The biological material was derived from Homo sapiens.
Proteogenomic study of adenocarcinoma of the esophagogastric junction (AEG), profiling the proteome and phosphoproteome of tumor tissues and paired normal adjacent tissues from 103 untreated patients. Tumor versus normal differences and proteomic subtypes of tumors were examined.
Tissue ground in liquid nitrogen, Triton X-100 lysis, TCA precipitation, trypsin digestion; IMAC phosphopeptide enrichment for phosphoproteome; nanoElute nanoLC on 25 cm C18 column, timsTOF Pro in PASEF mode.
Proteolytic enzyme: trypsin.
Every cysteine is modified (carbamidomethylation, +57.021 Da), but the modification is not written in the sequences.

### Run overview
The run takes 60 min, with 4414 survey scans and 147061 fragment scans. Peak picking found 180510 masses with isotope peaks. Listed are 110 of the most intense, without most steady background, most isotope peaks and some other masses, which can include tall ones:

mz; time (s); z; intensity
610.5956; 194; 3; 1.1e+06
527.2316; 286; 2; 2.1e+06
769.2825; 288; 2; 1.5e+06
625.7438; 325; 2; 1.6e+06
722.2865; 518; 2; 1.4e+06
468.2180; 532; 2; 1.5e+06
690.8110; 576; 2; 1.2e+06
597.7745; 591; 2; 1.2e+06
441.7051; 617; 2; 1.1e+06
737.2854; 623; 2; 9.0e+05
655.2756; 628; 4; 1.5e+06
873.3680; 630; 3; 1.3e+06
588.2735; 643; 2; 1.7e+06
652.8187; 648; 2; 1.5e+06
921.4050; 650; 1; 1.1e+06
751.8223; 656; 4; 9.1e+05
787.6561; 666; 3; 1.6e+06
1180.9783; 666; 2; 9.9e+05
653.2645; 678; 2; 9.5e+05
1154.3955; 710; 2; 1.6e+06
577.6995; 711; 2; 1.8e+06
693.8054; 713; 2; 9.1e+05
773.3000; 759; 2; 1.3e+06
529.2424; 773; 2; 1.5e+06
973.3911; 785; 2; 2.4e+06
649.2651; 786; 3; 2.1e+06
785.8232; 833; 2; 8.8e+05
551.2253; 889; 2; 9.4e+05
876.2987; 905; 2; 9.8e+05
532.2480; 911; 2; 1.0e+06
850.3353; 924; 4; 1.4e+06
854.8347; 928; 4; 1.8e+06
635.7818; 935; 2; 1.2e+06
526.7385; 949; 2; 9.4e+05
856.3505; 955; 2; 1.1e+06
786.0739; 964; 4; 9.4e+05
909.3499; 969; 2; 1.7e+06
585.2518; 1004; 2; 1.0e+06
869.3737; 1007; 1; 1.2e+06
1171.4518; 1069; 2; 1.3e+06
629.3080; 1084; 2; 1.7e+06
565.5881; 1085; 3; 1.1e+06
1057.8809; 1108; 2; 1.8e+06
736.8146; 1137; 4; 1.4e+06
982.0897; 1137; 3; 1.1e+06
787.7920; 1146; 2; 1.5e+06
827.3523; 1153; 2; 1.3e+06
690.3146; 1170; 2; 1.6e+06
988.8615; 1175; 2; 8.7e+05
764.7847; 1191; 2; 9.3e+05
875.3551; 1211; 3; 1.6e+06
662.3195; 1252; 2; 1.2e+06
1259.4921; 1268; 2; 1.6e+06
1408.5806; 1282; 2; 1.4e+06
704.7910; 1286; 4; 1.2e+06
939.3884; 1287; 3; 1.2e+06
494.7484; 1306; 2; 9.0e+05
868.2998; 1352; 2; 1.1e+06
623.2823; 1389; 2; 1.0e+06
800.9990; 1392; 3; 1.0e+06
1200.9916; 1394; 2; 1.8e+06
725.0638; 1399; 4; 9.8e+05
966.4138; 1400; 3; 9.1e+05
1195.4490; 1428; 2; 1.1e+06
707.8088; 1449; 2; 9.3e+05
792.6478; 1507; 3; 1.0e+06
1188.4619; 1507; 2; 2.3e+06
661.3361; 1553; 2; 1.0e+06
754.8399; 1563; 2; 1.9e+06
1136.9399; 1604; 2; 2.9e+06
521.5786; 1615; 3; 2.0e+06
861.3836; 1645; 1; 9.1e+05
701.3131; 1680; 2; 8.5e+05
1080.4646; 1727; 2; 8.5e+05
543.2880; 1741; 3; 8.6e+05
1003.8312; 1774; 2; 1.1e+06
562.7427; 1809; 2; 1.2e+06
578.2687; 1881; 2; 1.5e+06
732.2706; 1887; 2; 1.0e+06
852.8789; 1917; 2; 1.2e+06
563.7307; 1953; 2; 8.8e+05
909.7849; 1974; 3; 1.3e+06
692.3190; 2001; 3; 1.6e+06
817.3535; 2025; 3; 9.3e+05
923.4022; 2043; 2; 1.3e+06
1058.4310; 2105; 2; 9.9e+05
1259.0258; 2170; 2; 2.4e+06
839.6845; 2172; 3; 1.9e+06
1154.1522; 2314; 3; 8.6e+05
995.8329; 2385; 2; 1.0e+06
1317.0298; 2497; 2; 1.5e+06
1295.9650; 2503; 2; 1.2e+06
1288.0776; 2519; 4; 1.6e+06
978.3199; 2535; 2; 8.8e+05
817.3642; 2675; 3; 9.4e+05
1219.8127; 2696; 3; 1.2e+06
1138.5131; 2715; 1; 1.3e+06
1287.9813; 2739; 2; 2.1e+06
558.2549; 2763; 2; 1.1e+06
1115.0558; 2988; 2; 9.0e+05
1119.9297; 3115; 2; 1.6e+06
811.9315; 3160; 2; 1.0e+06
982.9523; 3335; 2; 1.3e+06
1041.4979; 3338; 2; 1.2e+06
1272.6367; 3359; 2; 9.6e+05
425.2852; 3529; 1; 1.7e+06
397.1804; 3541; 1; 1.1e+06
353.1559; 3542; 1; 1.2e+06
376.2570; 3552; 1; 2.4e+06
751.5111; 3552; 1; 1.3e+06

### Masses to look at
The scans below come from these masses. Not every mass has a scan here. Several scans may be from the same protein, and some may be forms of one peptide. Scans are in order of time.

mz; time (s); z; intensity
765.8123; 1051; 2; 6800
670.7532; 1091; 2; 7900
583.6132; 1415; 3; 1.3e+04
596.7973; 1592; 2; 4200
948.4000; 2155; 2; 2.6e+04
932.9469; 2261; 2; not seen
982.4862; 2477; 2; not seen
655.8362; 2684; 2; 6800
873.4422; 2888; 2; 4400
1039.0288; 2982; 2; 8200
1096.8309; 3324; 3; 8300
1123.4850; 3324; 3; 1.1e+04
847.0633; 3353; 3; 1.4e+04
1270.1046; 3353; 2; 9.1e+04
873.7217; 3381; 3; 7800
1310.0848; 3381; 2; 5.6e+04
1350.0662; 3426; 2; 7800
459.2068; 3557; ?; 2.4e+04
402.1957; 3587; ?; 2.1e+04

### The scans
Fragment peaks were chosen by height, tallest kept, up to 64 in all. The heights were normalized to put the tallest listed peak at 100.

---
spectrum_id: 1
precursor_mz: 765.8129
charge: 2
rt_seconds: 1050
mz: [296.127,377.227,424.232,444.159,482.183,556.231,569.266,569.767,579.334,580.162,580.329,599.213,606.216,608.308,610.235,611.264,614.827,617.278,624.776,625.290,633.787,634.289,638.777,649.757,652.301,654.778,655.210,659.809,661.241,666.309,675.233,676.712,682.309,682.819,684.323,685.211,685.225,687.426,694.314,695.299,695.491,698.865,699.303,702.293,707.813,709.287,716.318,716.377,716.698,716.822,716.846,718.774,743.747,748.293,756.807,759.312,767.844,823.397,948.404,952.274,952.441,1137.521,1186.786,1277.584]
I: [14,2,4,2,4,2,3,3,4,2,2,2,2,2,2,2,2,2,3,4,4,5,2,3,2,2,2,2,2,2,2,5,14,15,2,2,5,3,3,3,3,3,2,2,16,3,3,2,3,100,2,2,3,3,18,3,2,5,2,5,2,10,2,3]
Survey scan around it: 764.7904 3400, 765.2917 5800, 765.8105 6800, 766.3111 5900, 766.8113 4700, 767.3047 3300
Best candidate: S[+79.9663]PEGEQEDRPGLH (confidence 99%)
From: Lymphocyte-specific protein 1 (LSP1, P33241)
Fragment assignments: 716.82 precursor-H3PO4²⁺ | 756.81 precursor-H2O²⁺ | 682.31 y12²⁺ | 296.13 b3-H3PO4 | 1137.52 y10 | 823.40 y7 | 952.27 b8 | 634.29 y11²⁺ 13C | 633.79 y11²⁺ | 482.18 b5-H3PO4 | 579.33 y5 | 569.77 y10²⁺ 13C | 569.27 y10²⁺ | 624.78 y11-H2O²⁺ | 1277.58 b12-H3PO4 | 610.24 b6-H3PO4 | 580.16 b5

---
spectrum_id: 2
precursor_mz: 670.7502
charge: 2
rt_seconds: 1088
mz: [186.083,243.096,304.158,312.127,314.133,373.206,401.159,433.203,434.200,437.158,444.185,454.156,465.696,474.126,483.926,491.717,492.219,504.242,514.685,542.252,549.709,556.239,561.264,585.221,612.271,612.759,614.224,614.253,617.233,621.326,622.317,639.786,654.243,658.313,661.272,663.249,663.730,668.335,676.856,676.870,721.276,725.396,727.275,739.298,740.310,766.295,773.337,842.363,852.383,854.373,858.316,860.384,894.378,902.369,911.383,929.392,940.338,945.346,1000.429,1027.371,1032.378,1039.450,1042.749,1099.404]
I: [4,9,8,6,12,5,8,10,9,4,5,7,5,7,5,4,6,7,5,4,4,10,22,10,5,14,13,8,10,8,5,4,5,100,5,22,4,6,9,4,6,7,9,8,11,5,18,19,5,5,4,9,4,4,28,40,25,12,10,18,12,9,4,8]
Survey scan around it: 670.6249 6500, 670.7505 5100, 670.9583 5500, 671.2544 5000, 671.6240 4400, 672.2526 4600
Best candidate: [+42.0106]-AEASS[+79.9663]DPGAEER (confidence 98%)
From: Lymphocyte-specific protein 1 (LSP1, P33241)
Fragment assignments: 658.31 y6 | 929.39 y9-H3PO4 | 940.34 y8 | 561.26 y5 | 842.36 y8-H3PO4 | 1027.37 y9 | 773.34 y7 | 614.22 y11²⁺ | 314.13 b3 | 1000.43 y10-H3PO4 | 433.20 y3 | 585.22 b6-H3PO4 | 243.10 b2 | 739.30 b8-H3PO4 | 304.16 y2 | 504.24 y4 | 549.71 y10²⁺

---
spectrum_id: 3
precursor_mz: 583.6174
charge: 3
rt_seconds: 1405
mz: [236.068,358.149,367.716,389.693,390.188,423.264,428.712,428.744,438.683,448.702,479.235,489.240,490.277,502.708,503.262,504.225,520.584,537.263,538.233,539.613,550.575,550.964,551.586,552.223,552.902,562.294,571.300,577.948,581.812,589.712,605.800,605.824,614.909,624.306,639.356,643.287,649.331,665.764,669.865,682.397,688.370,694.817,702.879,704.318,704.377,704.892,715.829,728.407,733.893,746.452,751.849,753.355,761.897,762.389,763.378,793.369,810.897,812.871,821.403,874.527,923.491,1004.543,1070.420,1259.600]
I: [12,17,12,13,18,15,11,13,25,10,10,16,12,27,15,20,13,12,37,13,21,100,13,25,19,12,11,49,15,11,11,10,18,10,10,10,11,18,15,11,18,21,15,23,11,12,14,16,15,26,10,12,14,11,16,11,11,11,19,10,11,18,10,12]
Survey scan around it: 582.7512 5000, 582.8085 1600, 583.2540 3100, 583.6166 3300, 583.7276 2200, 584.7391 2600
Best candidate: KDS[+79.9663]KAHEQALAELTK (confidence 99%)
From: Superkiller complex protein 2 (SKIC2, Q15477)
Fragment assignments: 550.96 precursor-H3PO4³⁺ | 577.95 precursor-NH3³⁺ | 538.23 b9²⁺ | 502.71 b8²⁺ | 438.68 b7²⁺ | 694.82 b12²⁺ | 489.24 b9-H3PO4²⁺ | 728.41 y7-NH3 | 669.87 y12²⁺ | 761.90 y14-H3PO4²⁺ | 428.74 y8-NH3²⁺ | 389.69 b7-H3PO4²⁺ | 1259.60 b11 | 704.38 y13-H3PO4²⁺ | 810.90 y14²⁺ | 649.33 b6-H3PO4 | 793.37 b14-NH3²⁺ | 605.82 y11²⁺

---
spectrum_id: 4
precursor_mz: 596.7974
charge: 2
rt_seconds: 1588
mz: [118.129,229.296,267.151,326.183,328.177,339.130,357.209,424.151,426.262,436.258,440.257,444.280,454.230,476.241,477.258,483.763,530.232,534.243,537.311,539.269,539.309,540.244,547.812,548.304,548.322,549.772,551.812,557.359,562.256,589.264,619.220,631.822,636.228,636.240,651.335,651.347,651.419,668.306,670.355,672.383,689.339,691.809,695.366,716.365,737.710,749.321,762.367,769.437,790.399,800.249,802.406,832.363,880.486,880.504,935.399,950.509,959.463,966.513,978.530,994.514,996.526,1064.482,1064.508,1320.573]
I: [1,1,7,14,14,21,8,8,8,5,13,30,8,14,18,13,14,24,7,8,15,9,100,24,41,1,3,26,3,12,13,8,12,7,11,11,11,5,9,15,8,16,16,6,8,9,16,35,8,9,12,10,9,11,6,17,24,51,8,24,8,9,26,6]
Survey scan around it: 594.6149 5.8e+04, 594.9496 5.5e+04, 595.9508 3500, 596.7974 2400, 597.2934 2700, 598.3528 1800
Best candidate: KS[+79.9663]QPDLPISK (confidence 99%)
From: Lymphocyte-specific protein 1 (LSP1, P33241)
Fragment assignments: 547.81 precursor-H3PO4²⁺ | 966.51 y9-H3PO4 | 769.44 y7 | 444.28 y4 | 1064.51 y9 | 557.36 y5 | 959.46 b8 | 672.38 y6 | 326.18 b3-H3PO4 | 619.22 b5-NH3 | 483.76 y9-H3PO4²⁺ | 440.26 y8-H2O²⁺ | 651.35 b6-H3PO4 | 749.32 b6 | 880.49 y8-NH3 | 424.15 b3 | 454.23 internal QPDL | 636.24 b5

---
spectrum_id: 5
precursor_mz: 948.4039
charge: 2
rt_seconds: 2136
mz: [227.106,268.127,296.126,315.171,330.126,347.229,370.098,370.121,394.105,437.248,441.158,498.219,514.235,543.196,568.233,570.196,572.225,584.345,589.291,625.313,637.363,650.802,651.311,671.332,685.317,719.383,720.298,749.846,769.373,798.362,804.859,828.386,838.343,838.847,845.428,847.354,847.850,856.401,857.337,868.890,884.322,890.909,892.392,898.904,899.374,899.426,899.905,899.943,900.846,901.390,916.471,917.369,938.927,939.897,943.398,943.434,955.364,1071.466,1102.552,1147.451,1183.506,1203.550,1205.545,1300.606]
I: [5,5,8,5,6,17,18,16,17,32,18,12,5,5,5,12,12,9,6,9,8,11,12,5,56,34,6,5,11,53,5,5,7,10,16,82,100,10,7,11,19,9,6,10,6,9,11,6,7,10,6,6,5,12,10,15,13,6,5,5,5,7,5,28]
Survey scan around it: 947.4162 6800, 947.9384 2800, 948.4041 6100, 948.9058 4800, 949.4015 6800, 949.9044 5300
Best candidate: TTPES[+79.9663]PPYSSGSYDSIK (confidence 99%)
From: Nucleolar protein 4-like (NOL4L, Q96MY1)
Fragment assignments: 847.85 y15²⁺ 13C | 847.35 y15²⁺ | 685.32 y13-H3PO4²⁺ | 798.36 y15-H3PO4²⁺ | 1300.61 y12 | 347.23 y3 | 943.43 y9 | 939.90 precursor-NH3²⁺ | 498.22 b5-H3PO4 | 650.80 y12²⁺ | 769.37 y7 | 838.85 y15-NH3²⁺ | 856.40 y8 | 625.31 y5 | 899.43 precursor-H3PO4²⁺ | 838.34 y15-H2O²⁺ | 1203.55 y11 | 749.85 y14-H3PO4²⁺

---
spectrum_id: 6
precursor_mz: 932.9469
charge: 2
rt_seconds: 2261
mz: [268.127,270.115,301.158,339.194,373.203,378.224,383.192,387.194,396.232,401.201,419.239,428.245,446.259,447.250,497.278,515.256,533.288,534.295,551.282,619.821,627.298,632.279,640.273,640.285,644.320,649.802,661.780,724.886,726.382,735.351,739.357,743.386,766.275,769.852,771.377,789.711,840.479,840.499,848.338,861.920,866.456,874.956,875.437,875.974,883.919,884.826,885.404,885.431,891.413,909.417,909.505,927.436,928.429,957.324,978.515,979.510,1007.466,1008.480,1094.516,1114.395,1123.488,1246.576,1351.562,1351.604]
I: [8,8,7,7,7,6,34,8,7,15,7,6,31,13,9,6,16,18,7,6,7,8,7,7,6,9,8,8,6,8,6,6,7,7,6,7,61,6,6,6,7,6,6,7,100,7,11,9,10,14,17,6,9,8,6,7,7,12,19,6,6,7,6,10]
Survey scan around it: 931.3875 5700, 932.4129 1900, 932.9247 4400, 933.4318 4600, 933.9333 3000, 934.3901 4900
Best candidate: LEGTIEQSS[+79.9663]PPLSPTTK (confidence 90%)
From: Lymphocyte-specific protein 1 (LSP1, P33241)
Fragment assignments: 840.48 y8 | 383.19 b4-H2O | 446.26 y4 | 1094.52 y10 | 909.51 y9-H3PO4 | 533.29 y5 | 401.20 b4 | 1351.60 y12 | 1007.47 y9 | 373.20 a4 | 743.39 a7 | 771.38 b7 | 927.44 b9-H3PO4 | 428.25 y4-H2O

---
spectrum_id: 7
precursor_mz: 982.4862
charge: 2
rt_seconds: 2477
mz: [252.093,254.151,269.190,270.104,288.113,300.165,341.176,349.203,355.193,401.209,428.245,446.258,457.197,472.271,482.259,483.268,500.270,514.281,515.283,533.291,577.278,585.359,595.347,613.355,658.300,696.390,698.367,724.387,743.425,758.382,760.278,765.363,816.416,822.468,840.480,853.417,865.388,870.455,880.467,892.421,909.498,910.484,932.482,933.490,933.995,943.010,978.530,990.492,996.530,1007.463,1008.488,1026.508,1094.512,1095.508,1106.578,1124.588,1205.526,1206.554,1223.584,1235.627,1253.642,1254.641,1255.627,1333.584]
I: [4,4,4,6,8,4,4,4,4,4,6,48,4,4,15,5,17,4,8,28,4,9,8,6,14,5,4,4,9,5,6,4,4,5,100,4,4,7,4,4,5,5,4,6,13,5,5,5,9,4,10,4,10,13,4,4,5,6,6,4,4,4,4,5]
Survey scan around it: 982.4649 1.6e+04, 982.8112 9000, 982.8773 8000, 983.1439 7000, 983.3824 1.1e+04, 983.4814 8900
Relative to scan 6, the neutral mass is about 99.08 Da heavier. Recurring here: that scan's y4, y5, y8, y9 and y10. Shifted by that mass: scan 6's b4 to 500.27 (b5 here), b7 to 870.46 (b8 here).
Best candidate: VLEGTIEQSS[+79.9663]PPLSPTTK (confidence 95%)
From: Lymphocyte-specific protein 1 (LSP1, P33241)
Fragment assignments: 840.48 y8 | 446.26 y4 | 533.29 y5 | 500.27 b5 | 482.26 b5-H2O | 934.00 precursor-H3PO4²⁺ 13C | 1095.51 y10 13C | 1094.51 y10 | 585.36 a6 | 996.53 y10-H3PO4 | 743.43 y7 | 595.35 b6-H2O | 515.28 y5-H2O | 870.46 b8 | 933.49 precursor-H3PO4²⁺ | 613.36 b6 | 428.25 y4-H2O | 1333.58 y12-H2O | 822.47 y8-H2O | 909.50 y9-H3PO4 | 1205.53 y11-NH3 | 724.39 b7-H2O | 1254.64 y12-H3PO4 13C | 472.27 a5 | 1007.46 y9 | 1124.59 y11-H3PO4 | 1253.64 y12-H3PO4 | 853.42 b8-NH3 | 349.20 y3 | 1026.51 b10-H3PO4

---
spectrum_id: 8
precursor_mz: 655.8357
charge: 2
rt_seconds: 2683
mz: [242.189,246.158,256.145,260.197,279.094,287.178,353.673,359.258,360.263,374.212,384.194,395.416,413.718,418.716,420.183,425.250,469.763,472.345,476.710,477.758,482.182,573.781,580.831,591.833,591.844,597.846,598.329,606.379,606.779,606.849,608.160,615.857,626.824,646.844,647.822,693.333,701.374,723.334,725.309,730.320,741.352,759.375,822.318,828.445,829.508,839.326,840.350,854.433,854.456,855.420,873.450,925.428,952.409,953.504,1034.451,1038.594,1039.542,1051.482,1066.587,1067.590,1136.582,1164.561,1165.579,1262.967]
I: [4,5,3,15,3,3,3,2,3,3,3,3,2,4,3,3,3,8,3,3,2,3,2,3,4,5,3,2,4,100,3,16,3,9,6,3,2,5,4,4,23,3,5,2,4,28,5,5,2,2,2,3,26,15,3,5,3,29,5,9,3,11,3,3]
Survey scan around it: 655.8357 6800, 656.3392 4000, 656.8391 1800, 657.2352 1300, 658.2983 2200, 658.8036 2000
Best candidate: RASS[+79.9663]LEDLVLK (confidence 65%); RAS[+79.9663]SLEDLVLK (confidence 30%)
The site of the modification is ambiguous.
From: Superkiller complex protein 2 (SKIC2, Q15477)
Fragment assignments for the leading candidate: 606.85 precursor-H3PO4²⁺ | 1051.48 b9 | 839.33 b7 | 952.41 b8 | 741.35 b7-H3PO4 | 260.20 y2 | 953.50 b9-H3PO4 | 1164.56 b10 | 646.84 precursor-H2O²⁺ | 472.35 y4 | 822.32 b7-NH3 | 854.43 b8-H3PO4 | 1066.59 b10-H3PO4 | 829.51 y7 | 384.19 b4-H3PO4 | 573.78 b10-H2O²⁺ | 476.71 b8²⁺ | 1034.45 b9-NH3 | 287.18 a3 | 1136.58 y10-H2O | 482.18 b4

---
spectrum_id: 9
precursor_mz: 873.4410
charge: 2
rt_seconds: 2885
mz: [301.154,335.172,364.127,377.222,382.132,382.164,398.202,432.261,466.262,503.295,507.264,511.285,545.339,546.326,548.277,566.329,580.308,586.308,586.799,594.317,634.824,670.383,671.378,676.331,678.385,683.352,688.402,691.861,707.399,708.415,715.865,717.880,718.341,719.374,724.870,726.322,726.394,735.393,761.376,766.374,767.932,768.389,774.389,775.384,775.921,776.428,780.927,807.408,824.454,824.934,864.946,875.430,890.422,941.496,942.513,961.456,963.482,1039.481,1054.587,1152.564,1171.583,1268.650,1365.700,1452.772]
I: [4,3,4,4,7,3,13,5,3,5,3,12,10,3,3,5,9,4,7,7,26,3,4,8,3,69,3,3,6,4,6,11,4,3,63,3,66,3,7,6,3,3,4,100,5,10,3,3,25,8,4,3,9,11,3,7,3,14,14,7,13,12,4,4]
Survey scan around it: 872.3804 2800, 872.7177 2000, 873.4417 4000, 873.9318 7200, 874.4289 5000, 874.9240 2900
Best candidate: PVPTAQLS[+79.9663]PTEISAVR (confidence 95%)
From: Nucleolar protein 4-like (NOL4L, Q96MY1)
Fragment assignments: 775.38 y14²⁺ | 726.39 y14-H3PO4²⁺ | 824.45 precursor-H3PO4²⁺ | 1054.59 y10-H3PO4 | 1039.48 y9 | 398.20 internal PTAQ | 511.29 internal PTAQL | 941.50 y9-H3PO4 | 545.34 y5 | 776.43 b8-H3PO4 | 824.93 y15²⁺ | 676.33 y12²⁺ | 1152.56 y10 | 594.32 b6 | 707.40 b7 | 766.37 y14-H2O²⁺ | 566.33 a6 | 432.26 y4 | 775.92 y15-H3PO4²⁺ | 718.34 y13-NH3²⁺ | 864.95 precursor-NH3²⁺ | 377.22 b4-H2O | 466.26 b5

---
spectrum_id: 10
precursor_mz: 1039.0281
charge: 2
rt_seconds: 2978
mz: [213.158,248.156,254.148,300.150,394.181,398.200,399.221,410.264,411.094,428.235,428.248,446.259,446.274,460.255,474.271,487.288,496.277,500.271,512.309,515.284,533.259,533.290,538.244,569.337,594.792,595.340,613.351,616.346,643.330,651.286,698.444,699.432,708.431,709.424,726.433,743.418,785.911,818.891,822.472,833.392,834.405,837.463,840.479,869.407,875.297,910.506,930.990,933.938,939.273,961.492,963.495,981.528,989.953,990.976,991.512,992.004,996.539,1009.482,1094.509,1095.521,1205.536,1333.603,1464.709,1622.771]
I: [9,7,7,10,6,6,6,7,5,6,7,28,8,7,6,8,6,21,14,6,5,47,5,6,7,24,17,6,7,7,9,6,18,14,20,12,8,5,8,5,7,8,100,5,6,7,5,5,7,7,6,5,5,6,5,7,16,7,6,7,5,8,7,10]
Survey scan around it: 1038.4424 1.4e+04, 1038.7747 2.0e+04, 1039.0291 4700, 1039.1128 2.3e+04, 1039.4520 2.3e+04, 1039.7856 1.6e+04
Against scan 7, this peptide measures about 113.08 Da heavier. Recurring here: that scan's y4, y5, y7, y8 and y10. Shifted by that mass: scan 7's b5 to 613.35 (b6 here), b6 to 726.43 (b7 here).
Best candidate: LVLEGTIEQSS[+79.9663]PPLSPTTK (confidence 85%); LVLEGTIEQS[+79.9663]SPPLSPTTK (confidence 15%)
The site of the modification is ambiguous.
From: Lymphocyte-specific protein 1 (LSP1, P33241)
Fragment assignments for the leading candidate: 840.48 y8 | 533.29 y5 | 446.26 y4 | 595.34 b6-H2O | 726.43 b7 | 708.43 b7-H2O | 613.35 b6 | 996.54 y10-H3PO4 | 512.31 b5 | 743.42 y7 | 1622.77 y15 | 213.16 b2 | 698.44 a7 | 1333.60 y12-H2O | 822.47 y8-H2O | 837.46 b8-H2O | 248.16 y2 | 428.25 y4-H2O | 1095.52 y10 13C | 1464.71 y13 | 515.28 y5-H2O | 1094.51 y10 | 496.28 internal PLSPT | 399.22 internal VLEG | 1205.54 y11-NH3

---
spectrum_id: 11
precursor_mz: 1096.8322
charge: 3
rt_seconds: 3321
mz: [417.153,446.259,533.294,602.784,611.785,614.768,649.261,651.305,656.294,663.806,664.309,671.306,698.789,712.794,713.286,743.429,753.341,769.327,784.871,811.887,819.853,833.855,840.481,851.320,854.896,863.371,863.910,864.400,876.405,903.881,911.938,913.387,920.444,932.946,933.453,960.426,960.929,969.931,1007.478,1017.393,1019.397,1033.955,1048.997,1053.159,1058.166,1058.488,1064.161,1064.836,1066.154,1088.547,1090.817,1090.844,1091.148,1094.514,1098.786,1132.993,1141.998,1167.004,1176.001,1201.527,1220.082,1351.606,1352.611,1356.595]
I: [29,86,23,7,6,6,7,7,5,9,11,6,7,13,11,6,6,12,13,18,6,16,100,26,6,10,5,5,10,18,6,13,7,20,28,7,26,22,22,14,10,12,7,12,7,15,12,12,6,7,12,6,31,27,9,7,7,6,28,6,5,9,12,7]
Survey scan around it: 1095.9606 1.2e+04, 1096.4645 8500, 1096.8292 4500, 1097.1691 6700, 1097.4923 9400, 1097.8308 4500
Relative to scan 10, the neutral mass is about 1211.43 Da heavier. Shared peaks include that scan's y4, y5, y7, y8 and y10.
Best candidate: CQQPRT[+79.9663]PS[+79.9663]PLVLEGTIEQSS[+79.9663]PPLSPTTK (confidence 90%)
From: Lymphocyte-specific protein 1 (LSP1, P33241)
Fragment assignments: 840.48 y8 | 446.26 y4 | 1091.15 precursor-NH3³⁺ | 417.15 b3 | 933.45 y17²⁺ 13C | 1176.00 b20-H3PO4²⁺ | 1094.51 y10 | 960.93 b16-NH3²⁺ | 851.32 b6 | 533.29 y5 | 1007.48 y9 | 932.95 y17²⁺ | 811.89 y15²⁺ | 903.88 b15-H2O²⁺ | 833.86 b13²⁺ | 1017.39 b8-H3PO4 | 712.79 b11²⁺ | 784.87 b13-H3PO4²⁺ | 769.33 b12²⁺ | 1033.96 b17²⁺ | 1090.82 precursor-H2O³⁺ | 1352.61 y12 13C | 1064.16 precursor-H3PO4³⁺ | 664.31 b11-H3PO4²⁺ 13C | 876.41 y16²⁺ | 663.81 b11-H3PO4²⁺ | 1351.61 y12 | 1049.00 b18-H3PO4²⁺ | 960.43 b16-H2O²⁺ | 920.44 b16-H3PO4²⁺ | 602.78 y11-H2O²⁺ | 1132.99 b19-NH3²⁺ | 743.43 y7 | 611.79 y11²⁺ | 753.34 b6-H3PO4 | 863.91 b15-H3PO4²⁺

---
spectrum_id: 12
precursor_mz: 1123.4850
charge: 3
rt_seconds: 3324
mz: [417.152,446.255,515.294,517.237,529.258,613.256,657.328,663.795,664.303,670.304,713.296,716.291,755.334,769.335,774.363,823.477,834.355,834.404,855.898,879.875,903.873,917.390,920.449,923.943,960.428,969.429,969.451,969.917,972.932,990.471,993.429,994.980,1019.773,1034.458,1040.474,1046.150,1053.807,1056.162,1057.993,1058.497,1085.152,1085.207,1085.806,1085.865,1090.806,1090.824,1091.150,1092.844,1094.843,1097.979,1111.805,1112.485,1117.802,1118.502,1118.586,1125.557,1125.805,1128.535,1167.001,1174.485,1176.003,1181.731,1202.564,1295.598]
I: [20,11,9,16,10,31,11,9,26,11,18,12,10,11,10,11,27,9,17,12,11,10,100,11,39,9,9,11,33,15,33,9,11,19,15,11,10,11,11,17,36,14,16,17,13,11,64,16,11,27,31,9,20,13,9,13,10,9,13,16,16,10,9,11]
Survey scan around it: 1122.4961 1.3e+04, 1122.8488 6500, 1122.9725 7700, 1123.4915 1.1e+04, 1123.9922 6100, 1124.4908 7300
Relative to scan 11, this peptide measures about 79.96 Da heavier. The peaks in common include scan 11's b3, b12²⁺ and y4. Moved by the same mass, divided by the ion's charge: that scan's y5 to 613.26, y8 to 920.45, y10 to 1174.49, y17²⁺ to 972.93.
Best candidate: CQQPRT[+79.9663]PS[+79.9663]PLVLEGTIEQSS[+79.9663]PPLS[+79.9663]PTTK (confidence 55%); CQQPRT[+79.9663]PS[+79.9663]PLVLEGTIEQS[+79.9663]SPPLS[+79.9663]PTTK (confidence 25%); anything else (confidence 20%)
The site of the modification is ambiguous.
From: Lymphocyte-specific protein 1 (LSP1, P33241), if the peptide is right
Fragment assignments for the leading candidate: 920.45 y8 | 960.43 b16-H2O²⁺ | 972.93 y17²⁺ | 613.26 y5 | 1097.98 b18²⁺ | 1117.80 precursor-NH3³⁺ | 417.15 b3 | 1176.00 b20-H3PO4²⁺ | 1174.49 y10 | 716.29 y12²⁺ | 670.30 b5 | 446.26 y4 | 769.34 b12²⁺ | 923.94 y17-H3PO4²⁺ | 1090.82 precursor-H3PO4³⁺ | 903.87 b15-H2O²⁺ | 774.36 y14-H3PO4²⁺ | 663.80 b11-H3PO4²⁺ | 969.43 b16²⁺

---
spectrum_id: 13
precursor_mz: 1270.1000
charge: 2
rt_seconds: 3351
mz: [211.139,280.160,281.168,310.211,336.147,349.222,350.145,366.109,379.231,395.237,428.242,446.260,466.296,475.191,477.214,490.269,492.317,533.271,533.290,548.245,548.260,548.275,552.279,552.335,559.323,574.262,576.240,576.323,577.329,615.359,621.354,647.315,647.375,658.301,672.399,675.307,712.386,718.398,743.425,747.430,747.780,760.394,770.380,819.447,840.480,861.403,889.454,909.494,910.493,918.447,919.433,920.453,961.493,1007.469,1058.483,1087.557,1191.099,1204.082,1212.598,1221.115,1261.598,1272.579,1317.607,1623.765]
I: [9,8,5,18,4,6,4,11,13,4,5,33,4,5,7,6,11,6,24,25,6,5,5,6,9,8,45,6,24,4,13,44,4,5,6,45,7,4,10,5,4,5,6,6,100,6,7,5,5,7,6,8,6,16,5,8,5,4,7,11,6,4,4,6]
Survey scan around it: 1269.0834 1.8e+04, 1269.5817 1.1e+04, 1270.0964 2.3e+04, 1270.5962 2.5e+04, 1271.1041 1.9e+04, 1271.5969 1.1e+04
Compared with scan 10, the neutral mass is about 462.14 Da heavier. Shared peaks include that scan's y4, y5, y7 and y8. Moved by the same mass: scan 10's b2 to 675.31 (b6 here).
Best candidate: T[+79.9663]PSPLVLEGTIEQSS[+79.9663]PPLSPTTK (confidence 70%); TPS[+79.9663]PLVLEGTIEQSS[+79.9663]PPLSPTTK (confidence 15%)
The site of the modification is ambiguous.
From: Lymphocyte-specific protein 1 (LSP1, P33241)
Fragment assignments for the leading candidate: 840.48 y8 | 675.31 b6 | 576.24 b5 | 647.32 a6 | 446.26 y4 | 548.25 a5 | 533.29 y5 | 577.33 b6-H3PO4 | 310.21 internal PLV | 1007.47 y9 | 366.11 b3 | 1221.12 precursor-H3PO4²⁺ | 743.43 y7 | 1087.56 y20²⁺ | 552.34 internal PLVLE | 770.38 b7-H2O | 475.19 internal S[+79.9663]PPL | 910.49 y9-H3PO4 13C | 909.49 y9-H3PO4

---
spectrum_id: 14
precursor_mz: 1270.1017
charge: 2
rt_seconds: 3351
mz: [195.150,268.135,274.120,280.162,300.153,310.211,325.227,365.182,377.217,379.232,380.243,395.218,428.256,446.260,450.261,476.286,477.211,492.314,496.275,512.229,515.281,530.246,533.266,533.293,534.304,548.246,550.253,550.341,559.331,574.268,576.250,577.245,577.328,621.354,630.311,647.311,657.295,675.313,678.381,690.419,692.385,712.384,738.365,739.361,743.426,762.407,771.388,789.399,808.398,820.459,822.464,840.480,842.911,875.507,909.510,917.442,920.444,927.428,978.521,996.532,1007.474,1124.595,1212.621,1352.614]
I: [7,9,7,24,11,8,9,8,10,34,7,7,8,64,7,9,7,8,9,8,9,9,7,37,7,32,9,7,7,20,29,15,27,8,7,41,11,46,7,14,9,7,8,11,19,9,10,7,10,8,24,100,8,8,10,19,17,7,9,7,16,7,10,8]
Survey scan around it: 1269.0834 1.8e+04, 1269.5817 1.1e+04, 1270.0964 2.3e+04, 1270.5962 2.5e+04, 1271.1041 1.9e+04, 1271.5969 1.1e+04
Relative to scan 10, the neutral mass is about 462.15 Da heavier. The peaks in common include that scan's y4, y5, y7 and y8. Moved by the same mass: that scan's b2 to 675.31 (b6 here).
Best candidate: T[+79.9663]PSPLVLEGTIEQSS[+79.9663]PPLSPTTK (confidence 55%); TPS[+79.9663]PLVLEGTIEQSS[+79.9663]PPLSPTTK (confidence 40%)
The site of the modification is ambiguous.
From: Lymphocyte-specific protein 1 (LSP1, P33241)
Fragment assignments for the leading candidate: 840.48 y8 | 446.26 y4 | 675.31 b6 | 533.29 y5 | 548.25 a5 | 576.25 b5 | 577.33 b6-H3PO4 | 822.46 y8-H2O | 743.43 y7 | 917.44 b8 | 1007.47 y9 | 690.42 b7-H3PO4 | 300.15 internal LEG | 657.30 b6-H2O | 909.51 y9-H3PO4 | 496.28 internal PLSPT | 515.28 y5-H2O | 310.21 internal PLV | 428.26 y4-H2O | 365.18 b4-H3PO4 | 996.53 y10-H3PO4 | 1124.60 y11-H3PO4

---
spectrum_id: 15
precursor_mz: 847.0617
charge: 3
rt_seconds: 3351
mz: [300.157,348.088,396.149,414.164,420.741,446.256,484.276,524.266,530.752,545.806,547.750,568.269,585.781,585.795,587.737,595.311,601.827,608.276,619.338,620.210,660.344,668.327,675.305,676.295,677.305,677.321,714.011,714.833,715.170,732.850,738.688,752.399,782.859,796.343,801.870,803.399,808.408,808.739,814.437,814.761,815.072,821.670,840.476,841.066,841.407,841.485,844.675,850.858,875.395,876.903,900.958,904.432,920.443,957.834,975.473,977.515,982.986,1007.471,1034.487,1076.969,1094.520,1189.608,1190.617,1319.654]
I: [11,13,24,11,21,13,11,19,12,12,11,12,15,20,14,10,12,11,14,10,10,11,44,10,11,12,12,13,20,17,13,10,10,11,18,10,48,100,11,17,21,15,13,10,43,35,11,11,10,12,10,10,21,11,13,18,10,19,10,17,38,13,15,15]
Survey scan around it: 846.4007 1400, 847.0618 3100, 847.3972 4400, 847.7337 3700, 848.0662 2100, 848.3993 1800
Compared with scan 7, this peptide measures about 575.21 Da heavier. Recurring here: scan 7's y4, y8 and y9.
Best candidate: T[+79.9663]PSPLVLEGTIEQSS[+79.9663]PPLSPTTK (confidence 55%); TPS[+79.9663]PLVLEGTIEQSS[+79.9663]PPLSPTTK (confidence 20%); T[+79.9663]PSPLVLEGTIEQSSPPLS[+79.9663]PTTK (confidence 5%); anything else (confidence 20%)
The site of the modification is ambiguous.
From: Lymphocyte-specific protein 1 (LSP1, P33241)
Fragment assignments for the leading candidate: 675.31 b6 | 420.74 y8²⁺ | 1007.47 y9 | 977.52 b10-H3PO4 | 732.85 y13²⁺ | 348.09 b3-H2O | 446.26 y4 | 840.48 y8 | 547.75 y10²⁺ | 841.07 precursor-H2O³⁺

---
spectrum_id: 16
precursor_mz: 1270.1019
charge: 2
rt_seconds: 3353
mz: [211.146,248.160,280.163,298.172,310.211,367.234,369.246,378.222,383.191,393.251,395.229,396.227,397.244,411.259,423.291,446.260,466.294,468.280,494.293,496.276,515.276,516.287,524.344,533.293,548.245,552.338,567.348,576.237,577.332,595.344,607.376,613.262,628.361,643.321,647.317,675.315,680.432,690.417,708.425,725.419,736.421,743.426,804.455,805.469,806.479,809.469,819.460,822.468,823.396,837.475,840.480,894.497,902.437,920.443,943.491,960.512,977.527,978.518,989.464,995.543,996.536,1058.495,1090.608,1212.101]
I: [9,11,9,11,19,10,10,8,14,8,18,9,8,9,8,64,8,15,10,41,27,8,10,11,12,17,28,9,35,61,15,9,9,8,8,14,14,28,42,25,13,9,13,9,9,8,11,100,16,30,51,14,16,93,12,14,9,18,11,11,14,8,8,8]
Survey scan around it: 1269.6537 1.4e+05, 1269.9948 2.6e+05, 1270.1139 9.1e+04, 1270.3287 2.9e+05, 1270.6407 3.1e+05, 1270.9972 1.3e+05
Best candidate: TPSPLVLEGTIEQSS[+79.9663]PPLS[+79.9663]PTTK (confidence 85%); TPSPLVLEGTIEQS[+79.9663]SPPLS[+79.9663]PTTK (confidence 5%); TPSPLVLEGT[+79.9663]IEQSSPPLS[+79.9663]PTTK (confidence 5%)
The site of the modification is ambiguous.
From: Lymphocyte-specific protein 1 (LSP1, P33241)
Fragment assignments for the leading candidate: 822.47 y8-H3PO4 | 920.44 y8 | 446.26 y4 | 595.34 b6 | 708.43 b7 | 496.28 b5 | 577.33 b6-H2O | 837.48 b8 | 690.42 b7-H2O | 567.35 a6 | 515.28 y5-H3PO4 | 725.42 y7-H3PO4 | 310.21 internal PLV | 395.23 internal PSPL | 552.34 internal PLVLE | 902.44 y8-H2O | 823.40 y7 | 468.28 a5 | 607.38 internal PSPLVL | 680.43 a7 | 383.19 b4 | 894.50 b9 | 248.16 y2 | 989.46 y9-H3PO4 | 995.54 b10 | 819.46 b8-H2O | 494.29 internal PSPLV | 977.53 b10-H2O | 211.15 internal PL | 613.26 y5 | 628.36 y6-H3PO4 | 397.24 internal SPLV | 1090.61 b11-H2O

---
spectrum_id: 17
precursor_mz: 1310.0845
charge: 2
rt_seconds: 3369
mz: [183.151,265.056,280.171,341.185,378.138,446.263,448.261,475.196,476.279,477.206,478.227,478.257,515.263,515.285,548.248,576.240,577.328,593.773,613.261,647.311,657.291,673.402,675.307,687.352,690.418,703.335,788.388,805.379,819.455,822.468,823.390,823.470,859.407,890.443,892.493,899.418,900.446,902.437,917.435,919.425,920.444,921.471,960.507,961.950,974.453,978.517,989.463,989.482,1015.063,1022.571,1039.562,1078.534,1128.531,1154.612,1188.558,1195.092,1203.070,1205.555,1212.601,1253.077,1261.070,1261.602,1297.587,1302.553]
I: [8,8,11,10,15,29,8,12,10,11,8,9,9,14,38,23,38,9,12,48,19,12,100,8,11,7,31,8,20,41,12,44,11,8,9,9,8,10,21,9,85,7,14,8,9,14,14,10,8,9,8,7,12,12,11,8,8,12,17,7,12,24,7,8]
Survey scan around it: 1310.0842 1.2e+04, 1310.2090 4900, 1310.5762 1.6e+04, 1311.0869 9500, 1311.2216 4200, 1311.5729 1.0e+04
Compared with scan 16, this peptide measures about 79.97 Da heavier. The peaks in common include scan 16's y4, y5, y7 and y8. Moved by the same mass: that scan's b5 to 576.24, b6 to 675.31, b7 to 788.39, b8 to 917.44, b9 to 974.45.
Best candidate: T[+79.9663]PSPLVLEGTIEQSS[+79.9663]PPLS[+79.9663]PTTK (confidence 80%); TPS[+79.9663]PLVLEGTIEQSS[+79.9663]PPLS[+79.9663]PTTK (confidence 10%)
The site of the modification is ambiguous.
From: Lymphocyte-specific protein 1 (LSP1, P33241)
Fragment assignments for the leading candidate: 675.31 b6 | 920.44 y8 | 647.31 a6 | 822.47 y8-H3PO4 | 577.33 b6-H3PO4 | 548.25 a5 | 788.39 b7 | 446.26 y4 | 576.24 b5 | 917.44 b8 | 819.46 b8-H3PO4 | 657.29 b6-H2O | 378.14 internal PLS[+79.9663] | 989.46 y9-H3PO4 | 515.29 y5-H3PO4 | 613.26 y5 | 823.39 y7 | 475.20 internal S[+79.9663]PPL | 690.42 b7-H3PO4 | 902.44 y8-H2O | 478.26 b5-H3PO4 | 899.42 b8-H2O | 974.45 b9 | 265.06 internal S[+79.9663]P | 805.38 y7-H2O | 1078.53 y20-H3PO4²⁺

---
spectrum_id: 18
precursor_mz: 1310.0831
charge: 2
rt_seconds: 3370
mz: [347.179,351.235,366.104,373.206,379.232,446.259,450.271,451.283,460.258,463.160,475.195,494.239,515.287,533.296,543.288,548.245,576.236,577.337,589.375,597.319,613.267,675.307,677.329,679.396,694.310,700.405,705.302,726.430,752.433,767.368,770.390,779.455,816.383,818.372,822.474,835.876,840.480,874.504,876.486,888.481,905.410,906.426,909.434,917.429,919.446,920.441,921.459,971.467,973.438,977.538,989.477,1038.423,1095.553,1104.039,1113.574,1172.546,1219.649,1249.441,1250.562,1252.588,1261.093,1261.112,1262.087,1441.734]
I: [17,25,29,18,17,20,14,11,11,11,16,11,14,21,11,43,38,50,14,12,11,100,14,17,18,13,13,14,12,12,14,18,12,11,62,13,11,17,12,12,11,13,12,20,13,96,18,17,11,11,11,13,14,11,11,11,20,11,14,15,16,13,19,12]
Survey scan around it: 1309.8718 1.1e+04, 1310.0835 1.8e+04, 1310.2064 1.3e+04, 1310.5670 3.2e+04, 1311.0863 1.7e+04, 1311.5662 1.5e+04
Compared with scan 16, this peptide measures about 79.96 Da heavier. Shared peaks include that scan's y4, y5 and y8. Moved by the same mass: that scan's b4 to 463.16, b5 to 576.24, b6 to 675.31, b8 to 917.43.
Best candidate: T[+79.9663]PSPLVLEGTIEQSS[+79.9663]PPLS[+79.9663]PTTK (confidence 75%); TPS[+79.9663]PLVLEGTIEQSS[+79.9663]PPLS[+79.9663]PTTK (confidence 10%); T[+79.9663]PSPLVLEGTIEQS[+79.9663]SPPLS[+79.9663]PTTK (confidence 5%)
The site of the modification is ambiguous.
From: Lymphocyte-specific protein 1 (LSP1, P33241)
Fragment assignments for the leading candidate: 675.31 b6 | 920.44 y8 | 822.47 y8-H3PO4 | 577.34 b6-H3PO4 | 548.25 a5 | 576.24 b5 | 366.10 b3 | 446.26 y4 | 917.43 b8 | 1219.65 b12-H3PO4 | 475.20 internal S[+79.9663]PPL | 1261.09 precursor-H3PO4²⁺ | 515.29 y5-H3PO4 | 770.39 b7-H2O | 876.49 b9-H3PO4 | 613.27 y5 | 463.16 b4 | 977.54 b10-H3PO4 | 989.48 y9-H3PO4

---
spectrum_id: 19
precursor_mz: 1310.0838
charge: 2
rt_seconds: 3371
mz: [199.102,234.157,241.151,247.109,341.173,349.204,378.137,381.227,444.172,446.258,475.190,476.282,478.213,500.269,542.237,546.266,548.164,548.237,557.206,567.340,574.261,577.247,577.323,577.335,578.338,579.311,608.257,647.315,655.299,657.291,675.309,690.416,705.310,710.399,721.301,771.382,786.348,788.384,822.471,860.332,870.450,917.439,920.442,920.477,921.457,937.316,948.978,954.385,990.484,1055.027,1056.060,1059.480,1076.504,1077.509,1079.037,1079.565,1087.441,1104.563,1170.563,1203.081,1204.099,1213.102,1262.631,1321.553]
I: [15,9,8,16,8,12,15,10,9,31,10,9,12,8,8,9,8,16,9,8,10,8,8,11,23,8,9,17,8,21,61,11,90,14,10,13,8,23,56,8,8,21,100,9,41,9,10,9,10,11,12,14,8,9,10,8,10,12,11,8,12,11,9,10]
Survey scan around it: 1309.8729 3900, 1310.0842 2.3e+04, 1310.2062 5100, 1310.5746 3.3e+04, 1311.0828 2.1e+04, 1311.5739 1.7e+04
Best candidate: TPS[+79.9663]PLVLEGTIEQSS[+79.9663]PPLS[+79.9663]PTTK (confidence 50%); T[+79.9663]PSPLVLEGTIEQSS[+79.9663]PPLS[+79.9663]PTTK (confidence 35%); anything else (confidence 15%)
The site of the modification is ambiguous.
From: Lymphocyte-specific protein 1 (LSP1, P33241)
Fragment assignments for the leading candidate: 920.44 y8 | 675.31 b6 | 822.47 y8-H3PO4 | 446.26 y4 | 788.38 b7 | 657.29 b6-H2O | 917.44 b8 | 647.32 a6 | 378.14 internal S[+79.9663]PL | 349.20 y3 | 690.42 b7-H3PO4 | 1170.56 b11-H2O | 577.34 b6-H3PO4 | 475.19 internal PS[+79.9663]PL | 574.26 internal PS[+79.9663]PLV | 1087.44 y9 | 1077.51 y10-H3PO4 13C | 1076.50 y10-H3PO4

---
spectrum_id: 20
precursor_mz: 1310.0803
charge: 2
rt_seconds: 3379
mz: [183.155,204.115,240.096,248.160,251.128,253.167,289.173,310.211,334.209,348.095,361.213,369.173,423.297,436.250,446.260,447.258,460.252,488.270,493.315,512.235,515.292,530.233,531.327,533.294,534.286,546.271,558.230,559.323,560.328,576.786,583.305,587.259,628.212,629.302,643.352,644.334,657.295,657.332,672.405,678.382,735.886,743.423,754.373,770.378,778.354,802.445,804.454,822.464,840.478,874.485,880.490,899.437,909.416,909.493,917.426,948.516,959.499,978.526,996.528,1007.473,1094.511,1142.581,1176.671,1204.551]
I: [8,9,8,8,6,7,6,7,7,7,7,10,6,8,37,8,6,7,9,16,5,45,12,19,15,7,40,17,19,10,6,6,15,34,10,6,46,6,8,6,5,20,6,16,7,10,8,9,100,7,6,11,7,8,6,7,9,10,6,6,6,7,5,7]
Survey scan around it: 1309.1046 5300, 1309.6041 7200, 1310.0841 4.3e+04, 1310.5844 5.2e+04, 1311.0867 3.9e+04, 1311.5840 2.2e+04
Against scan 10, the neutral mass is about 542.10 Da heavier. Recurring here: scan 10's y2, y4, y5, y7, y8 and y10.
Best candidate: T[+79.9663]PS[+79.9663]PLVLEGTIEQSS[+79.9663]PPLSPTTK (confidence 95%)
From: Lymphocyte-specific protein 1 (LSP1, P33241)
Fragment assignments: 840.48 y8 | 657.30 b6-H3PO4 | 558.23 b5-H3PO4 | 446.26 y4 | 743.42 y7 | 533.29 y5 | 770.38 b7-H3PO4 | 899.44 b8-H3PO4 | 822.46 y8-H2O | 248.16 y2 | 909.49 y9-H3PO4 | 310.21 internal PLV | 348.10 b3-H3PO4 | 1204.55 y11-H2O | 423.30 internal PLVL | 1094.51 y10 | 996.53 y10-H3PO4 | 1007.47 y9 | 515.29 y5-H2O

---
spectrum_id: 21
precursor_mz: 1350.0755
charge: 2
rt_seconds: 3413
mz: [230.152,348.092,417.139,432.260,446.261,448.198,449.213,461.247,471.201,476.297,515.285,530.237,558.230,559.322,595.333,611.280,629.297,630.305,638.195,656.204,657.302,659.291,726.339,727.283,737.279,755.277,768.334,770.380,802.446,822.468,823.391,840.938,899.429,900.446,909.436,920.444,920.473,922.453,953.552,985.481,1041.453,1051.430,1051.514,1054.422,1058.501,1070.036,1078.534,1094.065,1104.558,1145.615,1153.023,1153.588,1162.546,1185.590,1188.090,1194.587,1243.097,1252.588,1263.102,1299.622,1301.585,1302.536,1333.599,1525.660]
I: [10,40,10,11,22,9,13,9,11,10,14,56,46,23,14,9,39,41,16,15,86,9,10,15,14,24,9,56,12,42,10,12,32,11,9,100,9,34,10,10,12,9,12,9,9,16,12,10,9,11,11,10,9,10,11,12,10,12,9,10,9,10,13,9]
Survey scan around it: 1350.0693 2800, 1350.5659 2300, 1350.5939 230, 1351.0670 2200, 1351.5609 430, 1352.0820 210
Relative to scan 16, the neutral mass is about 159.95 Da heavier. Recurring here: that scan's y4, y7 and y8. Shifted by that mass: that scan's b6 to 755.28, b9 to 1054.42.
Best candidate: T[+79.9663]PS[+79.9663]PLVLEGTIEQSS[+79.9663]PPLS[+79.9663]PTTK (confidence 80%); T[+79.9663]PS[+79.9663]PLVLEGTIEQS[+79.9663]SPPLS[+79.9663]PTTK (confidence 15%)
The site of the modification is ambiguous.
From: Lymphocyte-specific protein 1 (LSP1, P33241)
Fragment assignments for the leading candidate: 920.44 y8 | 657.30 b6-H3PO4 | 770.38 b7-H3PO4 | 558.23 b5-H3PO4 | 822.47 y8-H3PO4 | 348.09 b3-H3PO4 | 899.43 b8-H3PO4 | 755.28 b6 | 446.26 y4 | 638.20 b5-H2O | 656.20 b5 | 727.28 a6 | 515.29 y5-H3PO4 | 1333.60 y12-H3PO4 | 1078.53 y20-H3PO4²⁺ | 230.15 y2-H2O | 726.34 y6 | 823.39 y7 | 1299.62 b12-H3PO4 | 1302.54 y11 | 1054.42 b9 | 1525.66 b13

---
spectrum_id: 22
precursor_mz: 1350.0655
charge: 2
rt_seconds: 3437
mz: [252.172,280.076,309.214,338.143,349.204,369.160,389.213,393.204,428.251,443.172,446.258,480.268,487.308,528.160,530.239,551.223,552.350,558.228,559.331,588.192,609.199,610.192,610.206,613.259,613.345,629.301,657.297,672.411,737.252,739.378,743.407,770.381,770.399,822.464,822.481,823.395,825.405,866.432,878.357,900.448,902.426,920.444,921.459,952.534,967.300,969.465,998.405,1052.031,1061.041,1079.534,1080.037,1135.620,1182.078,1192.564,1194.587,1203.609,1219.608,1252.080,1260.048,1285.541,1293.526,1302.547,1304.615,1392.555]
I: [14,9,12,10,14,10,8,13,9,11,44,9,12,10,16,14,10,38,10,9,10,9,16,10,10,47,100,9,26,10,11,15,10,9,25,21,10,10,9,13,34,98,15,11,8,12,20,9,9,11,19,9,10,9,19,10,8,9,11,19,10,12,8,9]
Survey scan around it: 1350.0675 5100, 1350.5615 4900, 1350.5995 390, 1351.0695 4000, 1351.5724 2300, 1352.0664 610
Compared with scan 20, the neutral mass is about 79.97 Da heavier. Shared peaks include that scan's y4. Shifted by that mass: scan 20's y5 to 613.26, y7 to 823.40, y8 to 920.44.
Best candidate: T[+79.9663]PS[+79.9663]PLVLEGTIEQSS[+79.9663]PPLS[+79.9663]PTTK (confidence 70%); T[+79.9663]PS[+79.9663]PLVLEGTIEQS[+79.9663]SPPLS[+79.9663]PTTK (confidence 15%); anything else (confidence 15%)
The site of the modification is ambiguous.
From: Lymphocyte-specific protein 1 (LSP1, P33241)
Fragment assignments for the leading candidate: 657.30 b6-H3PO4 | 920.44 y8 | 446.26 y4 | 558.23 b5-H3PO4 | 902.43 y8-H2O | 823.40 y7 | 770.38 b7-H3PO4 | 349.20 y3 | 1302.55 y11 | 613.26 y5 | 822.46 y8-H3PO4 | 428.25 y4-H2O

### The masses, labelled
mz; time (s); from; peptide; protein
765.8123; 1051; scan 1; S[+79.9663]PEGEQEDRPGLH; LSP1
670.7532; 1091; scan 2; [+42.0106]-AEASS[+79.9663]DPGAEER; LSP1
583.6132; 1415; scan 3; KDS[+79.9663]KAHEQALAELTK; SKIC2
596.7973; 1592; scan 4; KS[+79.9663]QPDLPISK; LSP1
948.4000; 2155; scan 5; TTPES[+79.9663]PPYSSGSYDSIK; NOL4L
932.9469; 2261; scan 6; LEGTIEQSS[+79.9663]PPLSPTTK; LSP1
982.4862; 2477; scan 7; VLEGTIEQSS[+79.9663]PPLSPTTK; LSP1
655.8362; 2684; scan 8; RASS[+79.9663]LEDLVLK (site uncertain); SKIC2
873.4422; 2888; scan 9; PVPTAQLS[+79.9663]PTEISAVR; NOL4L
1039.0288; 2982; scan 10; LVLEGTIEQSS[+79.9663]PPLSPTTK (site uncertain); LSP1
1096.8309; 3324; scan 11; CQQPRT[+79.9663]PS[+79.9663]PLVLEGTIEQSS[+79.9663]PPLSPTTK; LSP1
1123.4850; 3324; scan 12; CQQPRT[+79.9663]PS[+79.9663]PLVLEGTIEQSS[+79.9663]PPLS[+79.9663]PTTK (uncertain); LSP1, if the peptide is right
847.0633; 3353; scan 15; T[+79.9663]PSPLVLEGTIEQSS[+79.9663]PPLSPTTK (site uncertain); LSP1
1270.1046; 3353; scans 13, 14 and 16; TPSPLVLEGTIEQSS[+79.9663]PPLS[+79.9663]PTTK (site uncertain); LSP1
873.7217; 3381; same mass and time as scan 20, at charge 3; T[+79.9663]PS[+79.9663]PLVLEGTIEQSS[+79.9663]PPLSPTTK; LSP1
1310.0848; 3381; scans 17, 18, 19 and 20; T[+79.9663]PS[+79.9663]PLVLEGTIEQSS[+79.9663]PPLSPTTK; LSP1
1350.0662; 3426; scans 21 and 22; T[+79.9663]PS[+79.9663]PLVLEGTIEQSS[+79.9663]PPLS[+79.9663]PTTK (site uncertain); LSP1
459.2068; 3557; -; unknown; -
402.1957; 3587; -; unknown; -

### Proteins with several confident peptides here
- Scans 1, 2, 4, 6, 7, 10, 11, 13, 14, 15, 16, 17, 18, 19, 20, 21 and 22: 8 peptides of Lymphocyte-specific protein 1 (LSP1, P33241). These scans cover residues 2-13, 111-123, 170-197 and 217-226 of its 339 residues. Scan 12 may belong here too.
- Scans 3 and 8: 2 peptides of Superkiller complex protein 2 (SKIC2, Q15477). These scans cover residues 253-263 and 777-791 of its 1246 residues.
- Scans 5 and 9: 2 peptides of Nucleolar protein 4-like (NOL4L, Q96MY1). These scans cover residues 126-142 and 393-408 of its 436 residues.